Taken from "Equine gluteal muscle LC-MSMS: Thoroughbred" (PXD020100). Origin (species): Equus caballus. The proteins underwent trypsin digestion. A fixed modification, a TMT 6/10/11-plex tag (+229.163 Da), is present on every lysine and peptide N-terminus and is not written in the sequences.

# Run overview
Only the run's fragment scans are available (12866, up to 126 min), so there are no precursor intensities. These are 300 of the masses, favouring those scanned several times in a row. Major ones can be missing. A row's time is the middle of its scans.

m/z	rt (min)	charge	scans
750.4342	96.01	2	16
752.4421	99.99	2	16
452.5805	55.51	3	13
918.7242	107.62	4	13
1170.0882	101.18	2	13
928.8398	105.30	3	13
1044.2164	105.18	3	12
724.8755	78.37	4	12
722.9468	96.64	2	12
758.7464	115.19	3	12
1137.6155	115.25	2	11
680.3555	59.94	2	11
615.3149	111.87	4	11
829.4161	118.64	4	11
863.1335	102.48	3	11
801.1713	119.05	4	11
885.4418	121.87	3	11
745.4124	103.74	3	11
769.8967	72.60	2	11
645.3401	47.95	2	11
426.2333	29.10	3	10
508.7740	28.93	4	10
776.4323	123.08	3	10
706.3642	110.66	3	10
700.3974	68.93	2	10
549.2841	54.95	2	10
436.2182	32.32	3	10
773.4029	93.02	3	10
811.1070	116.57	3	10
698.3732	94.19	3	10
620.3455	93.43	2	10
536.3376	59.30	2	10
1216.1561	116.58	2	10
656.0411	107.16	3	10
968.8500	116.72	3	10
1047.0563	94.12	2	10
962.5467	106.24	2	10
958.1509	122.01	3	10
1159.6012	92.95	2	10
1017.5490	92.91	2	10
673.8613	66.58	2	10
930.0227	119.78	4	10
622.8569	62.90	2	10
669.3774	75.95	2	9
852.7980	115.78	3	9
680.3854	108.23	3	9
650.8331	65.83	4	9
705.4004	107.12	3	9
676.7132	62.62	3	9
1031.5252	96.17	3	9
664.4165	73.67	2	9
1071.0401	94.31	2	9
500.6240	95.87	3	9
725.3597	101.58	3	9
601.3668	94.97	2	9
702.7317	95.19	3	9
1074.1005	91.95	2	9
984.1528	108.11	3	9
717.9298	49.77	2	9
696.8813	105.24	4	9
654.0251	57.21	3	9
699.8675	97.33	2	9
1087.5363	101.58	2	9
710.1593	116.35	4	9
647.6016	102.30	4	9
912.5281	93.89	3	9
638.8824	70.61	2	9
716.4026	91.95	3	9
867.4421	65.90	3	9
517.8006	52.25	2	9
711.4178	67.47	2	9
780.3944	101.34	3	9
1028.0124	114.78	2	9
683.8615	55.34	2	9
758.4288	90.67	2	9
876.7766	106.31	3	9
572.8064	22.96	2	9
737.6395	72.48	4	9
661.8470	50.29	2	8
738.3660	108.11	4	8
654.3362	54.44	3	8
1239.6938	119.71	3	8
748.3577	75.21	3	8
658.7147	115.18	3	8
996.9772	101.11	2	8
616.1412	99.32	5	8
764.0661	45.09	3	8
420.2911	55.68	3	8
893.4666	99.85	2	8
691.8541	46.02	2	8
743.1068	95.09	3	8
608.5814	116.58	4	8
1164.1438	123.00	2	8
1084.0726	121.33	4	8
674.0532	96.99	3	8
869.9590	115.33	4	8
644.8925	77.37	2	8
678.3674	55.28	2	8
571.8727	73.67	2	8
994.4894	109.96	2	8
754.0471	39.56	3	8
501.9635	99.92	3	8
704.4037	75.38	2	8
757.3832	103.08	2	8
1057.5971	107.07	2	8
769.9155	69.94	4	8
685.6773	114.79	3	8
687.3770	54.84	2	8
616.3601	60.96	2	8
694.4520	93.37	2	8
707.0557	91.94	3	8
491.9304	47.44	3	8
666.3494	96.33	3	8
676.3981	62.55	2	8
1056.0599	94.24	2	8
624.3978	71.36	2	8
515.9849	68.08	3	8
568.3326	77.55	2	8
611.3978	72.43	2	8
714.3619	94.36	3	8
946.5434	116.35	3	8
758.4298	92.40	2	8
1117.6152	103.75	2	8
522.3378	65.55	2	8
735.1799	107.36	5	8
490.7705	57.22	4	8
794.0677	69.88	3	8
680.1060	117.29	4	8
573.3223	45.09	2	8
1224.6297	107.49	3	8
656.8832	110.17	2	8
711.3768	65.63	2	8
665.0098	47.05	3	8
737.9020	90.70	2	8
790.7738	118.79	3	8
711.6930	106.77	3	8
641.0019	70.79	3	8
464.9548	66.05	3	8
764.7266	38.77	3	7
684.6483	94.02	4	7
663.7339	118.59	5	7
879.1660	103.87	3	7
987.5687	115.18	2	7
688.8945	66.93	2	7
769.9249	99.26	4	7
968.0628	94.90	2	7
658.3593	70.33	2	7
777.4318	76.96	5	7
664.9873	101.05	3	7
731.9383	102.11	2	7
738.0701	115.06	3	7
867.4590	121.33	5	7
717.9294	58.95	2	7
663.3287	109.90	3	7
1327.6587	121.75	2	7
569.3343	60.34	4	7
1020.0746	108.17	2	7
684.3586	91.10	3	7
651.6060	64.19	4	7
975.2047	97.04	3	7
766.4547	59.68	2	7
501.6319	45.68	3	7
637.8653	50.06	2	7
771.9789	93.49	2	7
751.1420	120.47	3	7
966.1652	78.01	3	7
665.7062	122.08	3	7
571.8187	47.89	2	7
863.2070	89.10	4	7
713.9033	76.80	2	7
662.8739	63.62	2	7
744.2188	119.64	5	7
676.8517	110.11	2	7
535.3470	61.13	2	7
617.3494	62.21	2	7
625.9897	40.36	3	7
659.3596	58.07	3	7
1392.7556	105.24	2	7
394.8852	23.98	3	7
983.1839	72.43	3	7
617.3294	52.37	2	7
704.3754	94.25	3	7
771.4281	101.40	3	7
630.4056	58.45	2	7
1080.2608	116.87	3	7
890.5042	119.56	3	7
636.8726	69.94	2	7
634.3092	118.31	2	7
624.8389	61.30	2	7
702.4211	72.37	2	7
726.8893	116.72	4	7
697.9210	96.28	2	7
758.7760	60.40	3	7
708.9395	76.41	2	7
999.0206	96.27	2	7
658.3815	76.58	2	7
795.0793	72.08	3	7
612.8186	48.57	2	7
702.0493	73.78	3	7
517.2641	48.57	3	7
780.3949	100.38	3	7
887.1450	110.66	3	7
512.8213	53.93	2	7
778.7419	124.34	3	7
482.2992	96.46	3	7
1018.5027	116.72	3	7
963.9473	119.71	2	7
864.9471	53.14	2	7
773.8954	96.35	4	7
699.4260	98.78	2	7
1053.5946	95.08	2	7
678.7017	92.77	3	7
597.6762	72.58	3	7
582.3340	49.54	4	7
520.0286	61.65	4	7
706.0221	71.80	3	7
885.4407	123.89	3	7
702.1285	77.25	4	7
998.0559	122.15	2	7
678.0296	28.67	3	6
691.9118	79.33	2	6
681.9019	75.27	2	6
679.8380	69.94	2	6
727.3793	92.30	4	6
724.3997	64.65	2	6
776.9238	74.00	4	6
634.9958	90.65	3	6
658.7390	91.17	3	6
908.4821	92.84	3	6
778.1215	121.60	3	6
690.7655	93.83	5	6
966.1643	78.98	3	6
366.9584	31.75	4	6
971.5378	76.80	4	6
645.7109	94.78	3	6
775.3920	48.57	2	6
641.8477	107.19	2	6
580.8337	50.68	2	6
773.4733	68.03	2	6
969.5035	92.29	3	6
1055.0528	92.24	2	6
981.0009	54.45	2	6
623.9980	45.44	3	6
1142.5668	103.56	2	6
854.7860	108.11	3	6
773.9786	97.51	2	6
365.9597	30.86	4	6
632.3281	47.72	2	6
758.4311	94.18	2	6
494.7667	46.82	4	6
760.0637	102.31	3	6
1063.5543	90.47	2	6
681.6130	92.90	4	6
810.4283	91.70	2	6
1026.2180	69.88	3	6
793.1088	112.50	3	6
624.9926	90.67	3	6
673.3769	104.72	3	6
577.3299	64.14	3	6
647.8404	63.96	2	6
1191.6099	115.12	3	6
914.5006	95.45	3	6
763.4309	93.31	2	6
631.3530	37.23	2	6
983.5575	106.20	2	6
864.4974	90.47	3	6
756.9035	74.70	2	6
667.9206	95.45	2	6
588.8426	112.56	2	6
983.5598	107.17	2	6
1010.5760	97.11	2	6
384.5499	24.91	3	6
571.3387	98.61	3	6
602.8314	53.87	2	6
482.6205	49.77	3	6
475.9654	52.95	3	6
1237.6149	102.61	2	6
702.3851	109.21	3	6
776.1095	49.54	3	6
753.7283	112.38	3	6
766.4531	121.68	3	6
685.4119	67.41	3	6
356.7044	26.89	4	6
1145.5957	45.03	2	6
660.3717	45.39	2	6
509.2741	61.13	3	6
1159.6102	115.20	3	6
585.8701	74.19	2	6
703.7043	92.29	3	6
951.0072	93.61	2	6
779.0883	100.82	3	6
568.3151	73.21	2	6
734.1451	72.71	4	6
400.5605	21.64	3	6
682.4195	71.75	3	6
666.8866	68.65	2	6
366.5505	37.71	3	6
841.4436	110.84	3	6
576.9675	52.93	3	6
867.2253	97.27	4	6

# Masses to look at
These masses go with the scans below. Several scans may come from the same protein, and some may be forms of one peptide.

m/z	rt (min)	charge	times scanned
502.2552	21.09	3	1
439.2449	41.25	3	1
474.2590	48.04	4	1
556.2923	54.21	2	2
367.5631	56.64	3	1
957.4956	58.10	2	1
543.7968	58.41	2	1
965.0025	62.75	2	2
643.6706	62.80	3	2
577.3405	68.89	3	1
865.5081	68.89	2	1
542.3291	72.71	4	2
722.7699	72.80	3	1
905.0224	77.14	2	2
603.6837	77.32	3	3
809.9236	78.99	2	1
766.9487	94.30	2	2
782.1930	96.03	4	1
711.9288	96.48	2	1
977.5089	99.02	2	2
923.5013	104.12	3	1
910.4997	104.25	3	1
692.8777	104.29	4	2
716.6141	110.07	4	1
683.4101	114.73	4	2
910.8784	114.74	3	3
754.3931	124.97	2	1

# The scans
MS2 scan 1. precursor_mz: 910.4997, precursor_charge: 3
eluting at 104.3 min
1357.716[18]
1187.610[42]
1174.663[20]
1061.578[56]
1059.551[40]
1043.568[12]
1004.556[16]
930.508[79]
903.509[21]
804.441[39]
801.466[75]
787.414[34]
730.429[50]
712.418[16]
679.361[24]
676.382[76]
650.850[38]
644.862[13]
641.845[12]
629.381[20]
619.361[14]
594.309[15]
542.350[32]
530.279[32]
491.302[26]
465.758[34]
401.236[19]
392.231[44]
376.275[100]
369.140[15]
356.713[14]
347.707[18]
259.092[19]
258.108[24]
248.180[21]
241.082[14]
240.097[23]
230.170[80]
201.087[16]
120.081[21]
Assignments:
- int. AE, 201.087
- cleaved tag, 230.170
- int. EQ-H2O, 240.097
- int. EE-H2O, 241.082
- int. EQ, 258.108
- int. EE, 259.092
- y1, 376.275
- y2, 491.302
- b3, 542.350
- y3, 619.361
- b4, 629.381
- y4, 676.382
- b5-H2O, 712.418
- b5, 730.429
- y5-NH3, 787.414
- b6, 801.466
- y5, 804.441
- y6, 903.509
- b7, 930.508
- y7, 1004.556
- y8-H2O, 1043.568
- b8, 1059.551
- y8, 1061.578
- y9, 1174.663
- b9, 1187.610
- b11, 1357.716
Sequence: ALQSTAEEQLGVVLGTVQGQDK (secure)
From: Atypical kinase COQ8A, mitochondrial (COQ8A, A0A9L0SB36)

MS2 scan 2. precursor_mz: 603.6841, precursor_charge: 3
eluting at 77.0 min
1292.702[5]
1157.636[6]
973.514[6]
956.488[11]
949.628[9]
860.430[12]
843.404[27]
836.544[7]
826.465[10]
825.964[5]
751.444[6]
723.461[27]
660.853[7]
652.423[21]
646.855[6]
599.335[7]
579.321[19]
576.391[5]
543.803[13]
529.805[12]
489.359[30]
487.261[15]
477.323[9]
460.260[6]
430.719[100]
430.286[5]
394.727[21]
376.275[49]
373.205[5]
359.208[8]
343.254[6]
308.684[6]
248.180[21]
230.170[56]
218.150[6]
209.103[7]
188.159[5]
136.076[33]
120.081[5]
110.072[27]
Assignments:
- Imm-Y, 136.076
- cleaved tag, 230.170
- b3++, 308.684
- b4++, 373.205
- y1, 376.275
- b5++, 430.719
- b2, 460.260
- b6++, 487.261
- y2, 489.359
- b7++, 543.803
- b8++, 579.321
- b3-NH3, 599.335
- y3, 652.423
- b9++, 660.853
- y4, 723.461
- y5, 836.544
- b5-NH3, 843.404
- b5, 860.430
- y6, 949.628
- b6-NH3, 956.488
- b6, 973.514
- b8, 1157.636
Sequence: TEREDLIAYLK (secure)
From: Cytochrome c (CYCS, P00004)

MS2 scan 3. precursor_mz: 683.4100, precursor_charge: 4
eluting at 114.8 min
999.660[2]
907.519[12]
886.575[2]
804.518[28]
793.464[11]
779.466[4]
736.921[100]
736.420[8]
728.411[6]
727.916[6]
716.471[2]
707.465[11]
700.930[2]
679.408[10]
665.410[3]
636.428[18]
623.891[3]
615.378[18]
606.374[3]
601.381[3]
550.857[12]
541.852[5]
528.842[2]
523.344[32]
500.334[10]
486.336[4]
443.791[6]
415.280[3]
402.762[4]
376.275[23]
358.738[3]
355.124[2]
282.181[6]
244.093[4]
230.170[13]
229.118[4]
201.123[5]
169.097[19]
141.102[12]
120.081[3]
Assignments:
- Imm-F, 120.081
- int. PA-CO, 141.102
- int. PA, 169.097
- int. DI-CO, 201.123
- int. DI, 229.118
- cleaved tag, 230.170
- int. QD, 244.093
- int. LPA, 282.181
- b2++, 358.738
- y1, 376.275
- y5++, 402.762
- b3++, 415.280
- b4++, 443.791
- b5++, 500.334
- y2, 523.344
- b6-H2O++, 541.852
- b6++, 550.857
- b7-H2O++, 606.374
- b7++, 615.378
- y3, 636.428
- b8++, 679.408
- y4, 707.465
- b2, 716.471
- b9-H2O++, 727.916
- b9-NH3++, 728.411
- b9++, 736.921
- b10++, 793.464
- y5, 804.518
- b4, 886.575
- b12++, 907.519
- b5, 999.660
Sequence: KELGLTEQDIIDLPALFK (secure)
From: Peptidyl arginine deiminase 2 (PADI2, F6ZCA4)

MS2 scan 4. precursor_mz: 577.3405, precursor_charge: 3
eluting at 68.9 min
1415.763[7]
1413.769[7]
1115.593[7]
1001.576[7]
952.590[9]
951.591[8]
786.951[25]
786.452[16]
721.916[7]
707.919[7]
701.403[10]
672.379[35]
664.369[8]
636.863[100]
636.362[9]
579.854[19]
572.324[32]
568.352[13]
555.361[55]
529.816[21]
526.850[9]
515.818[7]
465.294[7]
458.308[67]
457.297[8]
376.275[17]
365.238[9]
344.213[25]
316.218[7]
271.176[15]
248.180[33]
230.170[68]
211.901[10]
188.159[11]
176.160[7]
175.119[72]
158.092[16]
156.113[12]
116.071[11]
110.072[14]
Assignments:
- y1-NH3, 158.092
- y1, 175.119
- cleaved tag, 230.170
- y2-NH3, 271.176
- a1, 316.218
- b1, 344.213
- b2, 457.297
- y4, 458.308
- b4++, 465.294
- b5++, 529.816
- b3, 572.324
- y8++, 579.854
- b7++, 636.863
- b8++, 672.379
- int. DKEV, 701.403
- b9++, 721.916
Sequence: NIDKEVDAVLR (secure)
From: Carboxymethylenebutenolidase homolog (CMBL, F6UL42)

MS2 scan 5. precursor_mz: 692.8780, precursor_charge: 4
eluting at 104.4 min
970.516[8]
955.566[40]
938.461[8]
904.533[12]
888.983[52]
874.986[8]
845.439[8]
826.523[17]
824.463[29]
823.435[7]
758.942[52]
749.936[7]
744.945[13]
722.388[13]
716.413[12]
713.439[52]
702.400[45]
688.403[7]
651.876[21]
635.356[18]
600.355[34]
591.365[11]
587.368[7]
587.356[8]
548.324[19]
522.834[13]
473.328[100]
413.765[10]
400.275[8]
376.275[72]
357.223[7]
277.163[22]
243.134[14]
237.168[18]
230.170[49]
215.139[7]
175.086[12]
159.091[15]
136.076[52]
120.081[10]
Assignments:
- Imm-Y, 136.076
- Imm-W, 159.091
- int. IT, 215.139
- cleaved tag, 230.170
- y2++, 237.168
- int. LE, 243.134
- y1, 376.275
- b2, 400.275
- y2, 473.328
- b5++, 522.834
- b6++, 587.356
- y3, 587.368
- b7++, 651.876
- b8++, 702.400
- y4, 716.413
- b9-H2O++, 749.936
- b9++, 758.942
- b10++, 824.463
- b11++, 888.983
- b12++, 970.516
Sequence: GITWKEETLMEYLENPK (secure)
From: Cytochrome c (CYCS, P00004)
Probably co-isolated: VAAEILEIADTSSGDK [z=3] - y3 548.324, b4 600.355, y4 635.356, b5 713.439, y5 722.388, y6 823.435, b6 826.523, y7 938.461, b7 955.566

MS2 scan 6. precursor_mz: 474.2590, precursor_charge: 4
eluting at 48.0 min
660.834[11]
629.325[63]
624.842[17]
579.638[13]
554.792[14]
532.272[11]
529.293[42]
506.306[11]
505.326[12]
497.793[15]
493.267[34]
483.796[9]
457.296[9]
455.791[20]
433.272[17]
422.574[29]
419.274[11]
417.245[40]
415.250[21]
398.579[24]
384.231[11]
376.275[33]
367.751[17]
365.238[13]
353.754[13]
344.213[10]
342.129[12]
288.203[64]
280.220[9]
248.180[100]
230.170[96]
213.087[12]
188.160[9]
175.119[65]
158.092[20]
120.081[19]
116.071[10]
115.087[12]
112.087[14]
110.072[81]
Assignments:
- Imm-R-NH3, 112.087
- Imm-F, 120.081
- y1-NH3, 158.092
- y1, 175.119
- int. DP, 213.087
- cleaved tag, 230.170
- y2, 288.203
- int. PDE, 342.129
- b2++, 367.751
- b5+++, 384.231
- y3, 417.245
- b6+++, 422.574
- b3++, 433.272
- b8+++, 493.267
- b4++, 497.793
- y4, 532.272
- b6-NH3++, 624.842
- y5, 629.325
Sequence: KFMERDPDELR (secure)
From: Ubiquitin carboxyl-terminal hydrolase (LOC100050355, A0A9R1SJZ0)

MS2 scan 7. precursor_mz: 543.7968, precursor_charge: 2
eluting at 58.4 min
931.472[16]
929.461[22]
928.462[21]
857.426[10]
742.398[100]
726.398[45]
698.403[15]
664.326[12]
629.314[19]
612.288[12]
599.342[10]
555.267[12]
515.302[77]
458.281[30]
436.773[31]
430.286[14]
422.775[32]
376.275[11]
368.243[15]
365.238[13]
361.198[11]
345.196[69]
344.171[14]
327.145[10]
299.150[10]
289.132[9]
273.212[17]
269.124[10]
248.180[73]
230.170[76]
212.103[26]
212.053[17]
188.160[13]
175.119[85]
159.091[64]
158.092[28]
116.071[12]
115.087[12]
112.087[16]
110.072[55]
Assignments:
- Imm-R-NH3, 112.087
- y1-NH3, 158.092
- Imm-W, 159.091
- y1, 175.119
- int. PN, 212.103
- cleaved tag, 230.170
- int. GPN, 269.124
- y2-NH3, 344.171
- b1, 345.196
- y2, 361.198
- a2, 430.286
- b2, 458.281
- b3, 515.302
- y4-NH3, 555.267
- y5-NH3, 612.288
- y5, 629.314
- a5, 698.403
- b5, 726.398
- y6, 742.398
Sequence: DLGPNWR (secure)
From: Atypical kinase COQ8A, mitochondrial (COQ8A, A0A9L0SB36)

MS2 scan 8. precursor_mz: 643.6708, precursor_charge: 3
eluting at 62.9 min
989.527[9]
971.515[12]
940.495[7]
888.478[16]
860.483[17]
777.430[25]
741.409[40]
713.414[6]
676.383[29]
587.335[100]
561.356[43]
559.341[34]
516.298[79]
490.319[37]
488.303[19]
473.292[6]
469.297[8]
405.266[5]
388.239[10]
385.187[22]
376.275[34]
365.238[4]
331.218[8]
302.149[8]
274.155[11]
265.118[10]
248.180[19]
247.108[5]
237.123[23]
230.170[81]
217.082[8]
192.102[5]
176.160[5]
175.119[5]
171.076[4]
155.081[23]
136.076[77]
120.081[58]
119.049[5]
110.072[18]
Assignments:
- Imm-F, 120.081
- Imm-Y, 136.076
- int. PG, 155.081
- int. TD, 217.082
- cleaved tag, 230.170
- int. TY-CO, 237.123
- int. TY-H2O, 247.108
- int. TY, 265.118
- int. PGF, 302.149
- b1, 331.218
- y1, 376.275
- b2, 388.239
- y2-NH3, 473.292
- a3, 488.303
- y2, 490.319
- b3, 516.298
- a4, 559.341
- y3, 561.356
- b4, 587.335
- y4, 676.383
- a6, 713.414
- b6, 741.409
- y5, 777.430
- a7, 860.483
- b7, 888.478
- y6, 940.495
- b8-H2O, 971.515
- b8, 989.527
Sequence: TGQAPGFTYTDANK (secure)
From: Cytochrome c (CYCS, P00004)

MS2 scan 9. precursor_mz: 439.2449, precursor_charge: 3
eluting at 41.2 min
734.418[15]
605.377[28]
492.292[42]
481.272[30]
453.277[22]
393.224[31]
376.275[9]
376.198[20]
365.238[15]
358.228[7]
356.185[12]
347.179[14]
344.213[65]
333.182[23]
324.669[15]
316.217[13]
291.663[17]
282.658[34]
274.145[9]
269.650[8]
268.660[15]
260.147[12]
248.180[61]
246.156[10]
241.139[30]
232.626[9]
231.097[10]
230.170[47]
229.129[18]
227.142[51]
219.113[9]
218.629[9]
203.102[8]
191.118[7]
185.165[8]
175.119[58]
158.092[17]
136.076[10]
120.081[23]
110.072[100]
Assignments:
- Imm-H, 110.072
- Imm-F, 120.081
- y1-NH3, 158.092
- y1, 175.119
- int. FA-CO, 191.118
- int. TE-CO, 203.102
- int. FA, 219.113
- y2-NH3, 229.129
- cleaved tag, 230.170
- int. TE, 231.097
- b2-NH3++, 232.626
- b2++, 241.139
- y2, 246.156
- b3-H2O++, 282.658
- b3++, 291.663
- a1, 316.217
- b1, 344.213
- b4-H2O++, 347.179
- b4++, 356.185
- y3-NH3, 376.198
- y3, 393.224
- a2, 453.277
- b2, 481.272
- y4, 492.292
- y5, 605.377
- y6, 734.418
Sequence: NHTEIVFAR (secure)
From: Sodium/potassium-transporting ATPase subunit alpha (ATP1A3, A0A9L0TF27)

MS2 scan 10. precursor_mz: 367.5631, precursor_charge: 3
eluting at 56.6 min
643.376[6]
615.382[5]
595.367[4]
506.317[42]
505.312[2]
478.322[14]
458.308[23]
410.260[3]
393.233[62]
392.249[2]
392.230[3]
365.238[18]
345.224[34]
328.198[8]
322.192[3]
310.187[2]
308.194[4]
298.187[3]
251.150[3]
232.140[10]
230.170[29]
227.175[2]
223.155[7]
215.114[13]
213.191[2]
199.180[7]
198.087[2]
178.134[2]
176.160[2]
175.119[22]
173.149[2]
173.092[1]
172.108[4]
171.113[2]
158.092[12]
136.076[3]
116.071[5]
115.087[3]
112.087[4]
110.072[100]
Assignments:
- Imm-H, 110.072
- Imm-R-NH3, 112.087
- Imm-Y, 136.076
- y1-NH3, 158.092
- int. LG, 171.113
- y1, 175.119
- int. IL-CO, 199.180
- y2-NH3, 215.114
- int. IH-CO, 223.155
- int. IL, 227.175
- cleaved tag, 230.170
- y2, 232.140
- int. IH, 251.150
- y5++, 298.187
- b3++, 322.192
- y3-NH3, 328.198
- y3, 345.224
- a1, 365.238
- b1, 393.233
- y4, 458.308
- a2, 478.322
- b2, 506.317
- y5, 595.367
- a3, 615.382
- b3, 643.376
Sequence: YIHILGR (secure)
From: Peptidyl arginine deiminase 2 (PADI2, F6ZCA4)

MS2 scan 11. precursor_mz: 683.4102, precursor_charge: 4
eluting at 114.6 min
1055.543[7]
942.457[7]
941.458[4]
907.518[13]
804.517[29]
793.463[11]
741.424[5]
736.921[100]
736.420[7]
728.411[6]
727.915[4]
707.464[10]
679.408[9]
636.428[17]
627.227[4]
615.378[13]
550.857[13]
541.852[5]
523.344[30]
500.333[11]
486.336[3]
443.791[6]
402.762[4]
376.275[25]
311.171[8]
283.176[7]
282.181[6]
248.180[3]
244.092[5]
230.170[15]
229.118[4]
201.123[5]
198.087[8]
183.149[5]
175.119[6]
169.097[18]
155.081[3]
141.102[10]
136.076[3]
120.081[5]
Same precursor as scan 3 and at about the same time. Shared peaks include that scan's b10++, b12++, y1, y2, y3, y4, y5 and y5++.
Assignments:
- Imm-F, 120.081
- int. PA-CO, 141.102
- int. PA, 169.097
- int. DI-CO, 201.123
- int. DI, 229.118
- cleaved tag, 230.170
- int. QD, 244.092
- int. LPA, 282.181
- y1, 376.275
- y5++, 402.762
- b4++, 443.791
- b5++, 500.333
- y2, 523.344
- b6-H2O++, 541.852
- b6++, 550.857
- b7++, 615.378
- y3, 636.428
- b8++, 679.408
- y4, 707.464
- b9-H2O++, 727.915
- b9-NH3++, 728.411
- b9++, 736.921
- b10++, 793.463
- y5, 804.517
- b12++, 907.518
Sequence: KELGLTEQDIIDLPALFK (secure)
From: Peptidyl arginine deiminase 2 (PADI2, F6ZCA4)

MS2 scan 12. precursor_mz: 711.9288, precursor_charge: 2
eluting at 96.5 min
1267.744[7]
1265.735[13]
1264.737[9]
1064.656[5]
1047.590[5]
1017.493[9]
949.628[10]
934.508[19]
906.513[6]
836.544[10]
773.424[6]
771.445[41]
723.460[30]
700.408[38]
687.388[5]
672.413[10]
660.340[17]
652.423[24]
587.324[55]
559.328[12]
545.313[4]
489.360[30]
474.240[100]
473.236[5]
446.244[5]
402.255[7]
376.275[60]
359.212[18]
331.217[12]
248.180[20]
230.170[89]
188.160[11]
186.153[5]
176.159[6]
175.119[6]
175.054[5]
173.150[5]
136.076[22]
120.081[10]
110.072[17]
Compared with scan 2, the neutral mass is about 386.19 Da lighter. The peaks in common include that scan's y1, y2, y3, y4, y5 and y6. Shifted by that mass: scan 2's b5 to 474.240 (b2 here), b6 to 587.324 (b3 here), b8 to 771.445 (b5 here).
Assignments:
- Imm-Y, 136.076
- cleaved tag, 230.170
- a1, 331.217
- b1, 359.212
- y1, 376.275
- a2, 446.244
- b2, 474.240
- y2, 489.360
- a3, 559.328
- b3, 587.324
- y3, 652.423
- a4, 672.413
- b4, 700.408
- y4, 723.460
- b5, 771.445
- y5, 836.544
- a6, 906.513
- b6, 934.508
- y6, 949.628
- b7, 1047.590
- y7, 1064.656
Sequence: EDLIAYLK (secure)
From: Cytochrome c (CYCS, P00004)

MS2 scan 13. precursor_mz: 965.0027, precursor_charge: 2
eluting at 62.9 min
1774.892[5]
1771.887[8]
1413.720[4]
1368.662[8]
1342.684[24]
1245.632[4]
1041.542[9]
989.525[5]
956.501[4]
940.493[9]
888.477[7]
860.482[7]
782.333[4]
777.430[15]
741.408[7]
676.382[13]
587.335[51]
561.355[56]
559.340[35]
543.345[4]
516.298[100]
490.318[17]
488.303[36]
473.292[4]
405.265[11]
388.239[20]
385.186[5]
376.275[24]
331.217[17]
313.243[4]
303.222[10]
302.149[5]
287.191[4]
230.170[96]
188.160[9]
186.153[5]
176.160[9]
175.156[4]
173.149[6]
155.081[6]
Same neutral mass as scan 8, at another charge and at about the same time. The peaks in common include scan 8's b7, b8, y1, y2, y3, y4, y5 and y6.
Assignments:
- int. PG, 155.081
- cleaved tag, 230.170
- int. PGF, 302.149
- a1, 303.222
- b1, 331.217
- y1, 376.275
- b2, 388.239
- y2-NH3, 473.292
- a3, 488.303
- y2, 490.318
- b3, 516.298
- y3-H2O, 543.345
- a4, 559.340
- y3, 561.355
- b4, 587.335
- y4, 676.382
- b6, 741.408
- y5, 777.430
- a7, 860.482
- b7, 888.477
- y6, 940.493
- prec-NH3++, 956.501
- b8, 989.525
- y7, 1041.542
- y9, 1245.632
- y10, 1342.684
- b11, 1368.662
- y11, 1413.720
Sequence: TGQAPGFTYTDANK (secure)
From: Cytochrome c (CYCS, P00004)

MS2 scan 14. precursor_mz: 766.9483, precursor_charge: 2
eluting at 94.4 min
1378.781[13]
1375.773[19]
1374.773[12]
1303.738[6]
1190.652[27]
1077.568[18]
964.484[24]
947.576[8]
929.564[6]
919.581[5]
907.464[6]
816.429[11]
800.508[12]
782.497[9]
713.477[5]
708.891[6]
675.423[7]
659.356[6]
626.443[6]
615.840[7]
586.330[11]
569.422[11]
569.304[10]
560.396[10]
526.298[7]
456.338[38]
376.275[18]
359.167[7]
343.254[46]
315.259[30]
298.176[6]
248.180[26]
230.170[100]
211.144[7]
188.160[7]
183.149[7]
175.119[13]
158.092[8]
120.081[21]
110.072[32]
Assignments:
- Imm-F, 120.081
- y1-NH3, 158.092
- y1, 175.119
- int. PL-CO, 183.149
- int. PL, 211.144
- cleaved tag, 230.170
- int. PLS, 298.176
- a1, 315.259
- b1, 343.254
- y4-NH3, 359.167
- b2, 456.338
- y6-NH3, 569.304
- b3, 569.422
- y6, 586.330
- b4, 626.443
- b5, 713.477
- b6-H2O, 782.497
- b6, 800.508
- y9, 907.464
- a7, 919.581
- b7-H2O, 929.564
- b7, 947.576
- y10, 964.484
- y11, 1077.568
- y12, 1190.652
Sequence: ILIGSSFPLSGGR (secure)
From: Peptidyl arginine deiminase 2 (PADI2, F6ZCA4)

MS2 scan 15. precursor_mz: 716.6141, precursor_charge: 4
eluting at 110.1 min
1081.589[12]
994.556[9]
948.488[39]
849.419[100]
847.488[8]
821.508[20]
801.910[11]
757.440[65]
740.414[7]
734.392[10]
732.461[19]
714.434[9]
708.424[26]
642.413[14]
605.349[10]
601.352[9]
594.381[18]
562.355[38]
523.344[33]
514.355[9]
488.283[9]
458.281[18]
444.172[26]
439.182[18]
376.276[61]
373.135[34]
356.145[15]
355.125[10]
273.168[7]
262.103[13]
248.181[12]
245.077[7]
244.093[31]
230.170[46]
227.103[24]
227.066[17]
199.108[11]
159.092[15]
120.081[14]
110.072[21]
Assignments:
- Imm-H, 110.072
- Imm-F, 120.081
- Imm-W, 159.092
- int. EP-CO, 199.108
- int. ED-H2O, 227.066
- int. EP, 227.103
- cleaved tag, 230.170
- int. ED, 245.077
- y2-NH3++, 273.168
- int. EPE, 356.145
- y1, 376.276
- b2, 458.281
- y2, 562.355
- b3, 605.349
- y4, 732.461
- b4, 734.392
- y12++, 801.910
- y5, 847.488
- b5, 849.419
- b6, 948.488
- y6, 994.556
- y7, 1081.589
Sequence: IDFEDVIAEPEGTHSFDGIWK (secure)
From: Caveolin-1 (CAV1, Q2QLB0)

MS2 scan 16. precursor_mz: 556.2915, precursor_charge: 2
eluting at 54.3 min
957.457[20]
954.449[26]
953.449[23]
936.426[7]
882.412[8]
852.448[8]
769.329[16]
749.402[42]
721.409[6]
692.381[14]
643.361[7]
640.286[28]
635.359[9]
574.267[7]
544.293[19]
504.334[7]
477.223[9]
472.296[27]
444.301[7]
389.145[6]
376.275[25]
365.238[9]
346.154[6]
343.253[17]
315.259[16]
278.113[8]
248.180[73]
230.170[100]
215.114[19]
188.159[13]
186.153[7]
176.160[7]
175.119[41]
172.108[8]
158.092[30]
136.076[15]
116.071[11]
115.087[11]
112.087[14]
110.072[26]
Assignments:
- Imm-R-NH3, 112.087
- Imm-Y, 136.076
- y1-NH3, 158.092
- y1, 175.119
- y2-NH3, 215.114
- cleaved tag, 230.170
- int. YGG, 278.113
- a1, 315.259
- b1, 343.253
- y3-NH3, 346.154
- a2, 444.301
- b2, 472.296
- y5, 477.223
- b3, 635.359
- y6, 640.286
- b4, 692.381
- a5, 721.409
- b5, 749.402
- y7, 769.329
Sequence: LEYGGMGR (secure)
From: Carboxymethylenebutenolidase homolog (CMBL, F6UL42)

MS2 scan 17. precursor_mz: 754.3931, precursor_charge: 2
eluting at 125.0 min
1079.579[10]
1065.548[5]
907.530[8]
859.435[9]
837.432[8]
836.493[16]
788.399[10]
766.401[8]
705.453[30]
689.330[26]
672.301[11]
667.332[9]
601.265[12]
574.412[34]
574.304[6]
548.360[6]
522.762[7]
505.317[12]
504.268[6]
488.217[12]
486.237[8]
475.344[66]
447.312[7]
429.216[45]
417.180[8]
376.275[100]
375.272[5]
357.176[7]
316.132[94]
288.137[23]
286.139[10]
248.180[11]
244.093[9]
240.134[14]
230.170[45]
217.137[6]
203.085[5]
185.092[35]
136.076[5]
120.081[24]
Assignments:
- cleaved tag, 230.170
- y1, 376.275
- y2, 447.312
- y3, 548.360
- y10-NH3++, 574.304
- b7, 788.399
Sequence: GGAGTSQDGTAK (outside chance)
From: Nuclear RNA export factor 1 (NXF1, F6S7D4), if the peptide is right

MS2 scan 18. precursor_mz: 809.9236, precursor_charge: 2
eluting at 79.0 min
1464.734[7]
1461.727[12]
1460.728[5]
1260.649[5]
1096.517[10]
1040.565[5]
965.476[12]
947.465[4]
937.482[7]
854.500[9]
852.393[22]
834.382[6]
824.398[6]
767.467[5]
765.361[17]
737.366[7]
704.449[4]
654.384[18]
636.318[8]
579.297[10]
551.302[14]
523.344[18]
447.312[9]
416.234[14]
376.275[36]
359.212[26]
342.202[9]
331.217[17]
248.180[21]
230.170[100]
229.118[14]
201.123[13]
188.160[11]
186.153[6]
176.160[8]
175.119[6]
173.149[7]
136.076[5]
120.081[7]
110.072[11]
Assignments:
- Imm-F, 120.081
- Imm-Y, 136.076
- int. SI, 201.123
- cleaved tag, 230.170
- a1, 331.217
- b1, 359.212
- y1, 376.275
- b2, 416.234
- y2, 523.344
- a3, 551.302
- b3, 579.297
- b4, 636.318
- y3, 654.384
- a5, 737.366
- b5, 765.361
- y4, 767.467
- a6, 824.398
- b6-H2O, 834.382
- b6, 852.393
- y5, 854.500
- a7, 937.482
- b7-H2O, 947.465
- b7, 965.476
- y7, 1040.565
- b8, 1096.517
- y9, 1260.649
Sequence: EGYGESIMFK (secure)
From: Peptidyl arginine deiminase 2 (PADI2, F6ZCA4)

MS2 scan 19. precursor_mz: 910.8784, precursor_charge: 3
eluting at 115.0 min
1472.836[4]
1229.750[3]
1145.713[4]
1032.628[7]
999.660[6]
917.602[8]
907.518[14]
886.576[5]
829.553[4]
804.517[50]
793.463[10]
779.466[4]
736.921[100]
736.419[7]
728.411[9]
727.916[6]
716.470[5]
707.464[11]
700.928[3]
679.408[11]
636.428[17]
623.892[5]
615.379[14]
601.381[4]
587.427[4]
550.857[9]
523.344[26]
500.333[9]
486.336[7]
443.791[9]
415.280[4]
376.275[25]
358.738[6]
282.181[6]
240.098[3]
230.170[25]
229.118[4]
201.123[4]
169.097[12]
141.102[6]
The same neutral mass as scan 11, at another charge and at about the same time. Shared peaks include that scan's b9++, b10++, b12++, y1, y2, y3, y4 and y5.
Assignments:
- int. PA-CO, 141.102
- int. PA, 169.097
- int. DI-CO, 201.123
- int. DI, 229.118
- cleaved tag, 230.170
- int. LPA, 282.181
- b2++, 358.738
- y1, 376.275
- b3++, 415.280
- b4++, 443.791
- b5++, 500.333
- y2, 523.344
- b6++, 550.857
- b1, 587.427
- b7++, 615.379
- y3, 636.428
- b8++, 679.408
- y4, 707.464
- b2, 716.470
- b9-H2O++, 727.916
- b9-NH3++, 728.411
- b9++, 736.921
- b10++, 793.463
- y5, 804.517
- b3, 829.553
- b4, 886.576
- b12++, 907.518
- y6, 917.602
- b5, 999.660
- y7, 1032.628
- y8, 1145.713
- b7, 1229.750
- b9, 1472.836
Sequence: KELGLTEQDIIDLPALFK (secure)
From: Peptidyl arginine deiminase 2 (PADI2, F6ZCA4)

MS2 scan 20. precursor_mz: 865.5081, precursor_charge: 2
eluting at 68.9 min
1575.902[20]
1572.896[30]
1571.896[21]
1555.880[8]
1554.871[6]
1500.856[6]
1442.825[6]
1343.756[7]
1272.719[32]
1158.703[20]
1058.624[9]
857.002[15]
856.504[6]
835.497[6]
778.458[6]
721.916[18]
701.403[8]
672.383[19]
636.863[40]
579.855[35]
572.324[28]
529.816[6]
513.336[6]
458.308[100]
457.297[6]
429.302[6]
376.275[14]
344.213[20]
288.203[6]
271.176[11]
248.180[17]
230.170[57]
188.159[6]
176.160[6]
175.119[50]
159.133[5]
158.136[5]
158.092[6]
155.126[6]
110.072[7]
The same neutral mass as scan 4, at another charge and at about the same time. Recurring here: scan 4's b3, b5++, b7++, b8++, b9++, y1, y4 and y8++.
Assignments:
- y1-NH3, 158.092
- y1, 175.119
- cleaved tag, 230.170
- y2-NH3, 271.176
- y2, 288.203
- b1, 344.213
- a2, 429.302
- b2, 457.297
- y4, 458.308
- b5++, 529.816
- b3, 572.324
- y8++, 579.855
- b7++, 636.863
- b8++, 672.383
- int. DKEV, 701.403
- b9++, 721.916
- b10++, 778.458
- prec-H2O++, 856.504
- prec-NH3++, 857.002
- b5, 1058.624
- y8, 1158.703
- b7, 1272.719
- b8, 1343.756
- b9, 1442.825
Sequence: NIDKEVDAVLR (secure)
From: Carboxymethylenebutenolidase homolog (CMBL, F6UL42)

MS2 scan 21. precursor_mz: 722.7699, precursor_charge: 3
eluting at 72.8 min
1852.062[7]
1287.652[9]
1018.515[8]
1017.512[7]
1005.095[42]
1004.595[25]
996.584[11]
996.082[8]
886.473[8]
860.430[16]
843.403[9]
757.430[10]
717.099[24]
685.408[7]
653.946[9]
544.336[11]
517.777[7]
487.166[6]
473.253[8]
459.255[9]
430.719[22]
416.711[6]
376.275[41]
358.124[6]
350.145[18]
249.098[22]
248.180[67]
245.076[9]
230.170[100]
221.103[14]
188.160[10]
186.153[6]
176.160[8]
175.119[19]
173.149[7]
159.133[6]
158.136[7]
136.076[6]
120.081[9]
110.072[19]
Against scan 2, the neutral mass is about 357.26 Da heavier. The peaks in common include that scan's b5, b5++ and y1.
Assignments:
- Imm-Y, 136.076
- cleaved tag, 230.170
- y1, 376.275
- b5++, 430.719
- y7++, 653.946
- prec-NH3+++, 717.099
- b5-NH3, 843.403
- b5, 860.430
Sequence: TEREDLIAYLKK (uncertain)
From: Cytochrome c (CYCS, P00004), if the peptide is right

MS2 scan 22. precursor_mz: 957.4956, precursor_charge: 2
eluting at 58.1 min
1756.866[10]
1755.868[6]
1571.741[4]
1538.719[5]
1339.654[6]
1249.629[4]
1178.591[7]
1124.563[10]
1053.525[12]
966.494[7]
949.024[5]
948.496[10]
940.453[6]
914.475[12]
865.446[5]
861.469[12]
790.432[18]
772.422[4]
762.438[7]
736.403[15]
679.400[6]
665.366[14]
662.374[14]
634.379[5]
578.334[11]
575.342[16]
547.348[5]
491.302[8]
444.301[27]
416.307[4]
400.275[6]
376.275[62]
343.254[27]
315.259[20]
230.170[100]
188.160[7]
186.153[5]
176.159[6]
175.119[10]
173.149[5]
Assignments:
- cleaved tag, 230.170
- a1, 315.259
- b1, 343.254
- y1, 376.275
- a2, 416.307
- b2, 444.301
- y2, 491.302
- a3, 547.348
- b3, 575.342
- y3, 578.334
- a4, 634.379
- b4, 662.374
- y4, 665.366
- y5, 736.403
- a5, 762.438
- b5-H2O, 772.422
- b5, 790.432
- b6, 861.469
- y6, 865.446
- b7, 948.496
- y7, 966.494
- y8, 1053.525
- y9, 1124.563
- b9, 1178.591
- b10, 1249.629
- y11, 1339.654
- b13, 1538.719
- y13, 1571.741
Sequence: LTMSQASTEASSDK (secure)
From: Peptidyl arginine deiminase 2 (PADI2, F6ZCA4)

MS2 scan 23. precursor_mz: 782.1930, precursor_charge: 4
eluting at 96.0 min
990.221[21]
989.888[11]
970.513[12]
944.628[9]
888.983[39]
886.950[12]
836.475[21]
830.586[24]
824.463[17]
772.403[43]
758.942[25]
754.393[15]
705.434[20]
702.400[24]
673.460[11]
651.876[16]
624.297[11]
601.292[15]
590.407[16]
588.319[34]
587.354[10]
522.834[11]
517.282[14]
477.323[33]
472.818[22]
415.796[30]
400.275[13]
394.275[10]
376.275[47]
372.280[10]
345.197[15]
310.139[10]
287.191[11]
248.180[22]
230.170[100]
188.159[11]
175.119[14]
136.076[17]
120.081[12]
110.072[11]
Relative to scan 5, the neutral mass is about 357.26 Da heavier. Shared peaks include that scan's b6++, b7++, b8++, b9++, b10++, b11++, b12++ and y1. Shifted by that mass, divided by the ion's charge: that scan's y2 to 830.586 (y3 here), y2++ to 415.796 (y3++ here), y3 to 944.628 (y4 here).
Assignments:
- Imm-Y, 136.076
- cleaved tag, 230.170
- b1, 287.191
- a2, 372.280
- y1, 376.275
- b2, 400.275
- y3++, 415.796
- y4++, 472.818
- b5++, 522.834
- b6++, 587.354
- b7++, 651.876
- b8++, 702.400
- b9++, 758.942
- b10++, 824.463
- y3, 830.586
- b11++, 888.983
- y4, 944.628
- b12++, 970.513
Sequence: GITWKEETLMEYLENPKK (secure)
From: Cytochrome c (CYCS, P00004)

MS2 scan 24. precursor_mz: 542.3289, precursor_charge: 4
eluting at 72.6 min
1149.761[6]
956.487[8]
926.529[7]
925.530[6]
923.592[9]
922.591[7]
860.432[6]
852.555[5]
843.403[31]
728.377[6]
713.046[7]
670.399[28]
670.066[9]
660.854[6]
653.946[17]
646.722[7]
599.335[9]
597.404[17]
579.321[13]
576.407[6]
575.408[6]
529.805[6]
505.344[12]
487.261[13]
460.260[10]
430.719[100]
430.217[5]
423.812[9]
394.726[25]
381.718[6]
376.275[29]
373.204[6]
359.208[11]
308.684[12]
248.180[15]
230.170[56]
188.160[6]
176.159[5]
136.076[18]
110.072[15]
Relative to scan 2, the neutral mass is about 357.26 Da heavier. Shared peaks include scan 2's b3++, b4++, b5, b5++, b6++, b8++, b9++ and y1.
Assignments:
- Imm-Y, 136.076
- cleaved tag, 230.170
- b3++, 308.684
- b4++, 373.204
- y1, 376.275
- y3++, 423.812
- b5++, 430.719
- b2, 460.260
- b6++, 487.261
- y4++, 505.344
- b8++, 579.321
- y6++, 597.404
- b3-NH3, 599.335
- y7++, 653.946
- b9++, 660.854
- b4-NH3, 728.377
- b5-NH3, 843.403
- b5, 860.432
- b6-NH3, 956.487
Sequence: TEREDLIAYLKK (secure)
From: Cytochrome c (CYCS, P00004)

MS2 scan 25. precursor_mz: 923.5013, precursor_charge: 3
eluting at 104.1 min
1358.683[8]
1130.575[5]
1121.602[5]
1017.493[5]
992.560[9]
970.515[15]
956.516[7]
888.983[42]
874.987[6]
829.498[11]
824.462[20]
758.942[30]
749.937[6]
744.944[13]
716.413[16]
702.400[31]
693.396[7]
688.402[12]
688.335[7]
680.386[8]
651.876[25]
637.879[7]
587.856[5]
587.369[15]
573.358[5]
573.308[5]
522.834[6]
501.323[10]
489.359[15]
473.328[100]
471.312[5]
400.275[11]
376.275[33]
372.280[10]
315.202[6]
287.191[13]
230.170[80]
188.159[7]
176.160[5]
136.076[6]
The same neutral mass as scan 5, in a different charge state and at about the same time. The peaks in common include that scan's b9++, b10++, b11++, b12++, y1, y2, y3 and y4.
Assignments:
- Imm-Y, 136.076
- cleaved tag, 230.170
- b1, 287.191
- a2, 372.280
- y1, 376.275
- b2, 400.275
- y2, 473.328
- b3, 501.323
- b5++, 522.834
- y3, 587.369
- b7++, 651.876
- b8-H2O++, 693.396
- b8++, 702.400
- y4, 716.413
- b9-H2O++, 749.937
- b9++, 758.942
- b10++, 824.462
- y5, 829.498
- b11++, 888.983
- b12++, 970.515
- y6, 992.560
- y7, 1121.602
Sequence: GITWKEETLMEYLENPK (secure)
From: Cytochrome c (CYCS, P00004)

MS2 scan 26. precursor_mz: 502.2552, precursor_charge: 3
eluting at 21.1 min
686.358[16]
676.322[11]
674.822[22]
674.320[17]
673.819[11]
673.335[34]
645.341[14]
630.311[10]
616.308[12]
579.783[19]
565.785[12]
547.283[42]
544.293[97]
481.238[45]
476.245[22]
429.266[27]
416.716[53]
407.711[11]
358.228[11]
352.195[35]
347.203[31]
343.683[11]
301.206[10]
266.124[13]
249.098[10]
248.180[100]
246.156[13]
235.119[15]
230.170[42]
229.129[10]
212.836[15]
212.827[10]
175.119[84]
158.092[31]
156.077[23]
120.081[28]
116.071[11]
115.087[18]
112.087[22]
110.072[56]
Assignments:
- Imm-R-NH3, 112.087
- y1-NH3, 158.092
- y1, 175.119
- y2-NH3, 229.129
- cleaved tag, 230.170
- y2, 246.156
- b1, 301.206
- y6-NH3++, 343.683
- y3, 347.203
- y6++, 352.195
- b2, 358.228
- y7-H2O++, 407.711
- y7++, 416.716
- b3, 429.266
- y4, 476.245
- y8++, 481.238
- b4, 544.293
- y5, 547.283
- b9++, 579.783
- b10++, 630.311
- a5, 645.341
- b5, 673.335
- y6-NH3, 686.358
Sequence: AGADEERAETAR (secure)
From: T-complex protein 1 subunit beta (CCT2, A0A3Q2GXR2)

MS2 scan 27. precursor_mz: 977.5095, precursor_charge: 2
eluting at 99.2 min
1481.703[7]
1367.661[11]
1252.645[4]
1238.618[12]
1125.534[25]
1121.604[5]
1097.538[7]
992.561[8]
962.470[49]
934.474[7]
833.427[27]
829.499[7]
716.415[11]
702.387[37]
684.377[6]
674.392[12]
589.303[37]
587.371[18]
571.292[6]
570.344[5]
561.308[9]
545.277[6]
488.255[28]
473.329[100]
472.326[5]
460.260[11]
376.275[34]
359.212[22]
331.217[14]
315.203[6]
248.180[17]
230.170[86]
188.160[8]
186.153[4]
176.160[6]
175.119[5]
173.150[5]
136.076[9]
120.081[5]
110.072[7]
Compared with scan 25, this peptide measures about 814.48 Da lighter. Shared peaks include that scan's y1, y2, y3, y4, y5, y6 and y7.
Assignments:
- Imm-Y, 136.076
- cleaved tag, 230.170
- a1, 331.217
- b1, 359.212
- y1, 376.275
- a2, 460.260
- y2, 473.329
- b2, 488.255
- y7++, 561.308
- y3-NH3, 570.344
- b3-H2O, 571.292
- y3, 587.371
- b3, 589.303
- a4, 674.392
- b4-H2O, 684.377
- b4, 702.387
- y4, 716.415
- y5, 829.499
- b5, 833.427
- a6, 934.474
- b6, 962.470
- y6, 992.561
- a7, 1097.538
- y7, 1121.604
- b7, 1125.534
- b8, 1238.618
- y8, 1252.645
- b9, 1367.661
- b10, 1481.703
Sequence: EETLMEYLENPK (secure)
From: Cytochrome c (CYCS, P00004)

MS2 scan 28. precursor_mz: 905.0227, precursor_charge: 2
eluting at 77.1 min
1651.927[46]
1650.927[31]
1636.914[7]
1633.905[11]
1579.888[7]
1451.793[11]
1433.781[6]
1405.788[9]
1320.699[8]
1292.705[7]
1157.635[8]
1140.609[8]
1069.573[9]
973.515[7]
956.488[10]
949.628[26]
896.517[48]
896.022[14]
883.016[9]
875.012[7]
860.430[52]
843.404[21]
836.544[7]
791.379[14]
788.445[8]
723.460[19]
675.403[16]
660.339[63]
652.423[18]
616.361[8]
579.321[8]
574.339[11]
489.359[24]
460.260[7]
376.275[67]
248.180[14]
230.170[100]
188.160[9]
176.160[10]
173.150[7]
The same neutral mass as scan 2, at another charge and at about the same time. Recurring here: that scan's b8, b8++, y1, y2, y3, y4, y5 and y6.
Assignments:
- cleaved tag, 230.170
- y1, 376.275
- b2, 460.260
- y2, 489.359
- b8++, 579.321
- b3, 616.361
- y3, 652.423
- y9++, 675.403
- y4, 723.460
- y5, 836.544
- b5-NH3, 843.404
- b5, 860.430
- prec-H2O++, 896.022
- prec-NH3++, 896.517
- y6, 949.628
- b6-NH3, 956.488
- b6, 973.515
- b7-NH3, 1069.573
- b8-NH3, 1140.609
- b8, 1157.635
- a9, 1292.705
- b9, 1320.699
- a10, 1405.788
- b10, 1433.781
Sequence: TEREDLIAYLK (secure)
From: Cytochrome c (CYCS, P00004)

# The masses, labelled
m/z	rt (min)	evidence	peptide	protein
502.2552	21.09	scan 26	AGADEERAETAR	CCT2
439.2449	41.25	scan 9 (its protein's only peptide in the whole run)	NHTEIVFAR	ATP1A3 (rests on one peptide)
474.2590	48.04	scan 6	KFMERDPDELR	Ubiquitin carboxyl-terminal hydrolase (A0A9R1SJZ0)
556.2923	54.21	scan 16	LEYGGMGR	CMBL
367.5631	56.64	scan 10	YIHILGR	PADI2
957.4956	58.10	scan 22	LTMSQASTEASSDK	PADI2
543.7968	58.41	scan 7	DLGPNWR	COQ8A
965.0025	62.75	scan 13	TGQAPGFTYTDANK	CYCS
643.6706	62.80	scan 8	TGQAPGFTYTDANK	CYCS
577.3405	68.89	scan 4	NIDKEVDAVLR	CMBL
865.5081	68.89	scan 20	NIDKEVDAVLR	CMBL
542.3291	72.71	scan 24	TEREDLIAYLKK	CYCS
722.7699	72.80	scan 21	TEREDLIAYLKK (uncertain)	CYCS, if the peptide is right
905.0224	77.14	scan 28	TEREDLIAYLK	CYCS
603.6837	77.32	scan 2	TEREDLIAYLK	CYCS
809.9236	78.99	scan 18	EGYGESIMFK	PADI2
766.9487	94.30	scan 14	ILIGSSFPLSGGR	PADI2
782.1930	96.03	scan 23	GITWKEETLMEYLENPKK	CYCS
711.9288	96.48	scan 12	EDLIAYLK	CYCS
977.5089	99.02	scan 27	EETLMEYLENPK	CYCS
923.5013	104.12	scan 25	GITWKEETLMEYLENPK	CYCS
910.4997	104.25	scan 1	ALQSTAEEQLGVVLGTVQGQDK	COQ8A
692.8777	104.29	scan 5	GITWKEETLMEYLENPK	CYCS
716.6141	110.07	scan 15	IDFEDVIAEPEGTHSFDGIWK	CAV1
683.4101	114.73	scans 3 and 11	KELGLTEQDIIDLPALFK	PADI2
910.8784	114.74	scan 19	KELGLTEQDIIDLPALFK	PADI2
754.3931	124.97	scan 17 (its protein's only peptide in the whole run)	GGAGTSQDGTAK (only a guess)	NXF1, if the peptide is right (rests on one peptide)

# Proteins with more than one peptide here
- Scans 1 and 7: 2 peptides of Atypical kinase COQ8A, mitochondrial (COQ8A, A0A9L0SB36). These scans cover residues 79-100 and 343-349 of its 672 residues.
- Scans 2, 5, 8, 12, 13, 23, 24, 25, 27 and 28: 7 peptides of Cytochrome c (CYCS, P00004). These scans cover residues 41-54, 57-74 and 90-101 of its 105 residues. Scan 21 may belong here too.
- Scans 3, 10, 11, 14, 18, 19 and 22: 5 peptides of Peptidyl arginine deiminase 2 (PADI2, F6ZCA4). These scans cover residues 79-92, 226-232, 429-441, 507-516 and 557-574 of its 612 residues.
- Scans 4, 16 and 20: 2 peptides of Carboxymethylenebutenolidase homolog (CMBL, F6UL42). These scans cover residues 16-23 and 105-115 of its 245 residues.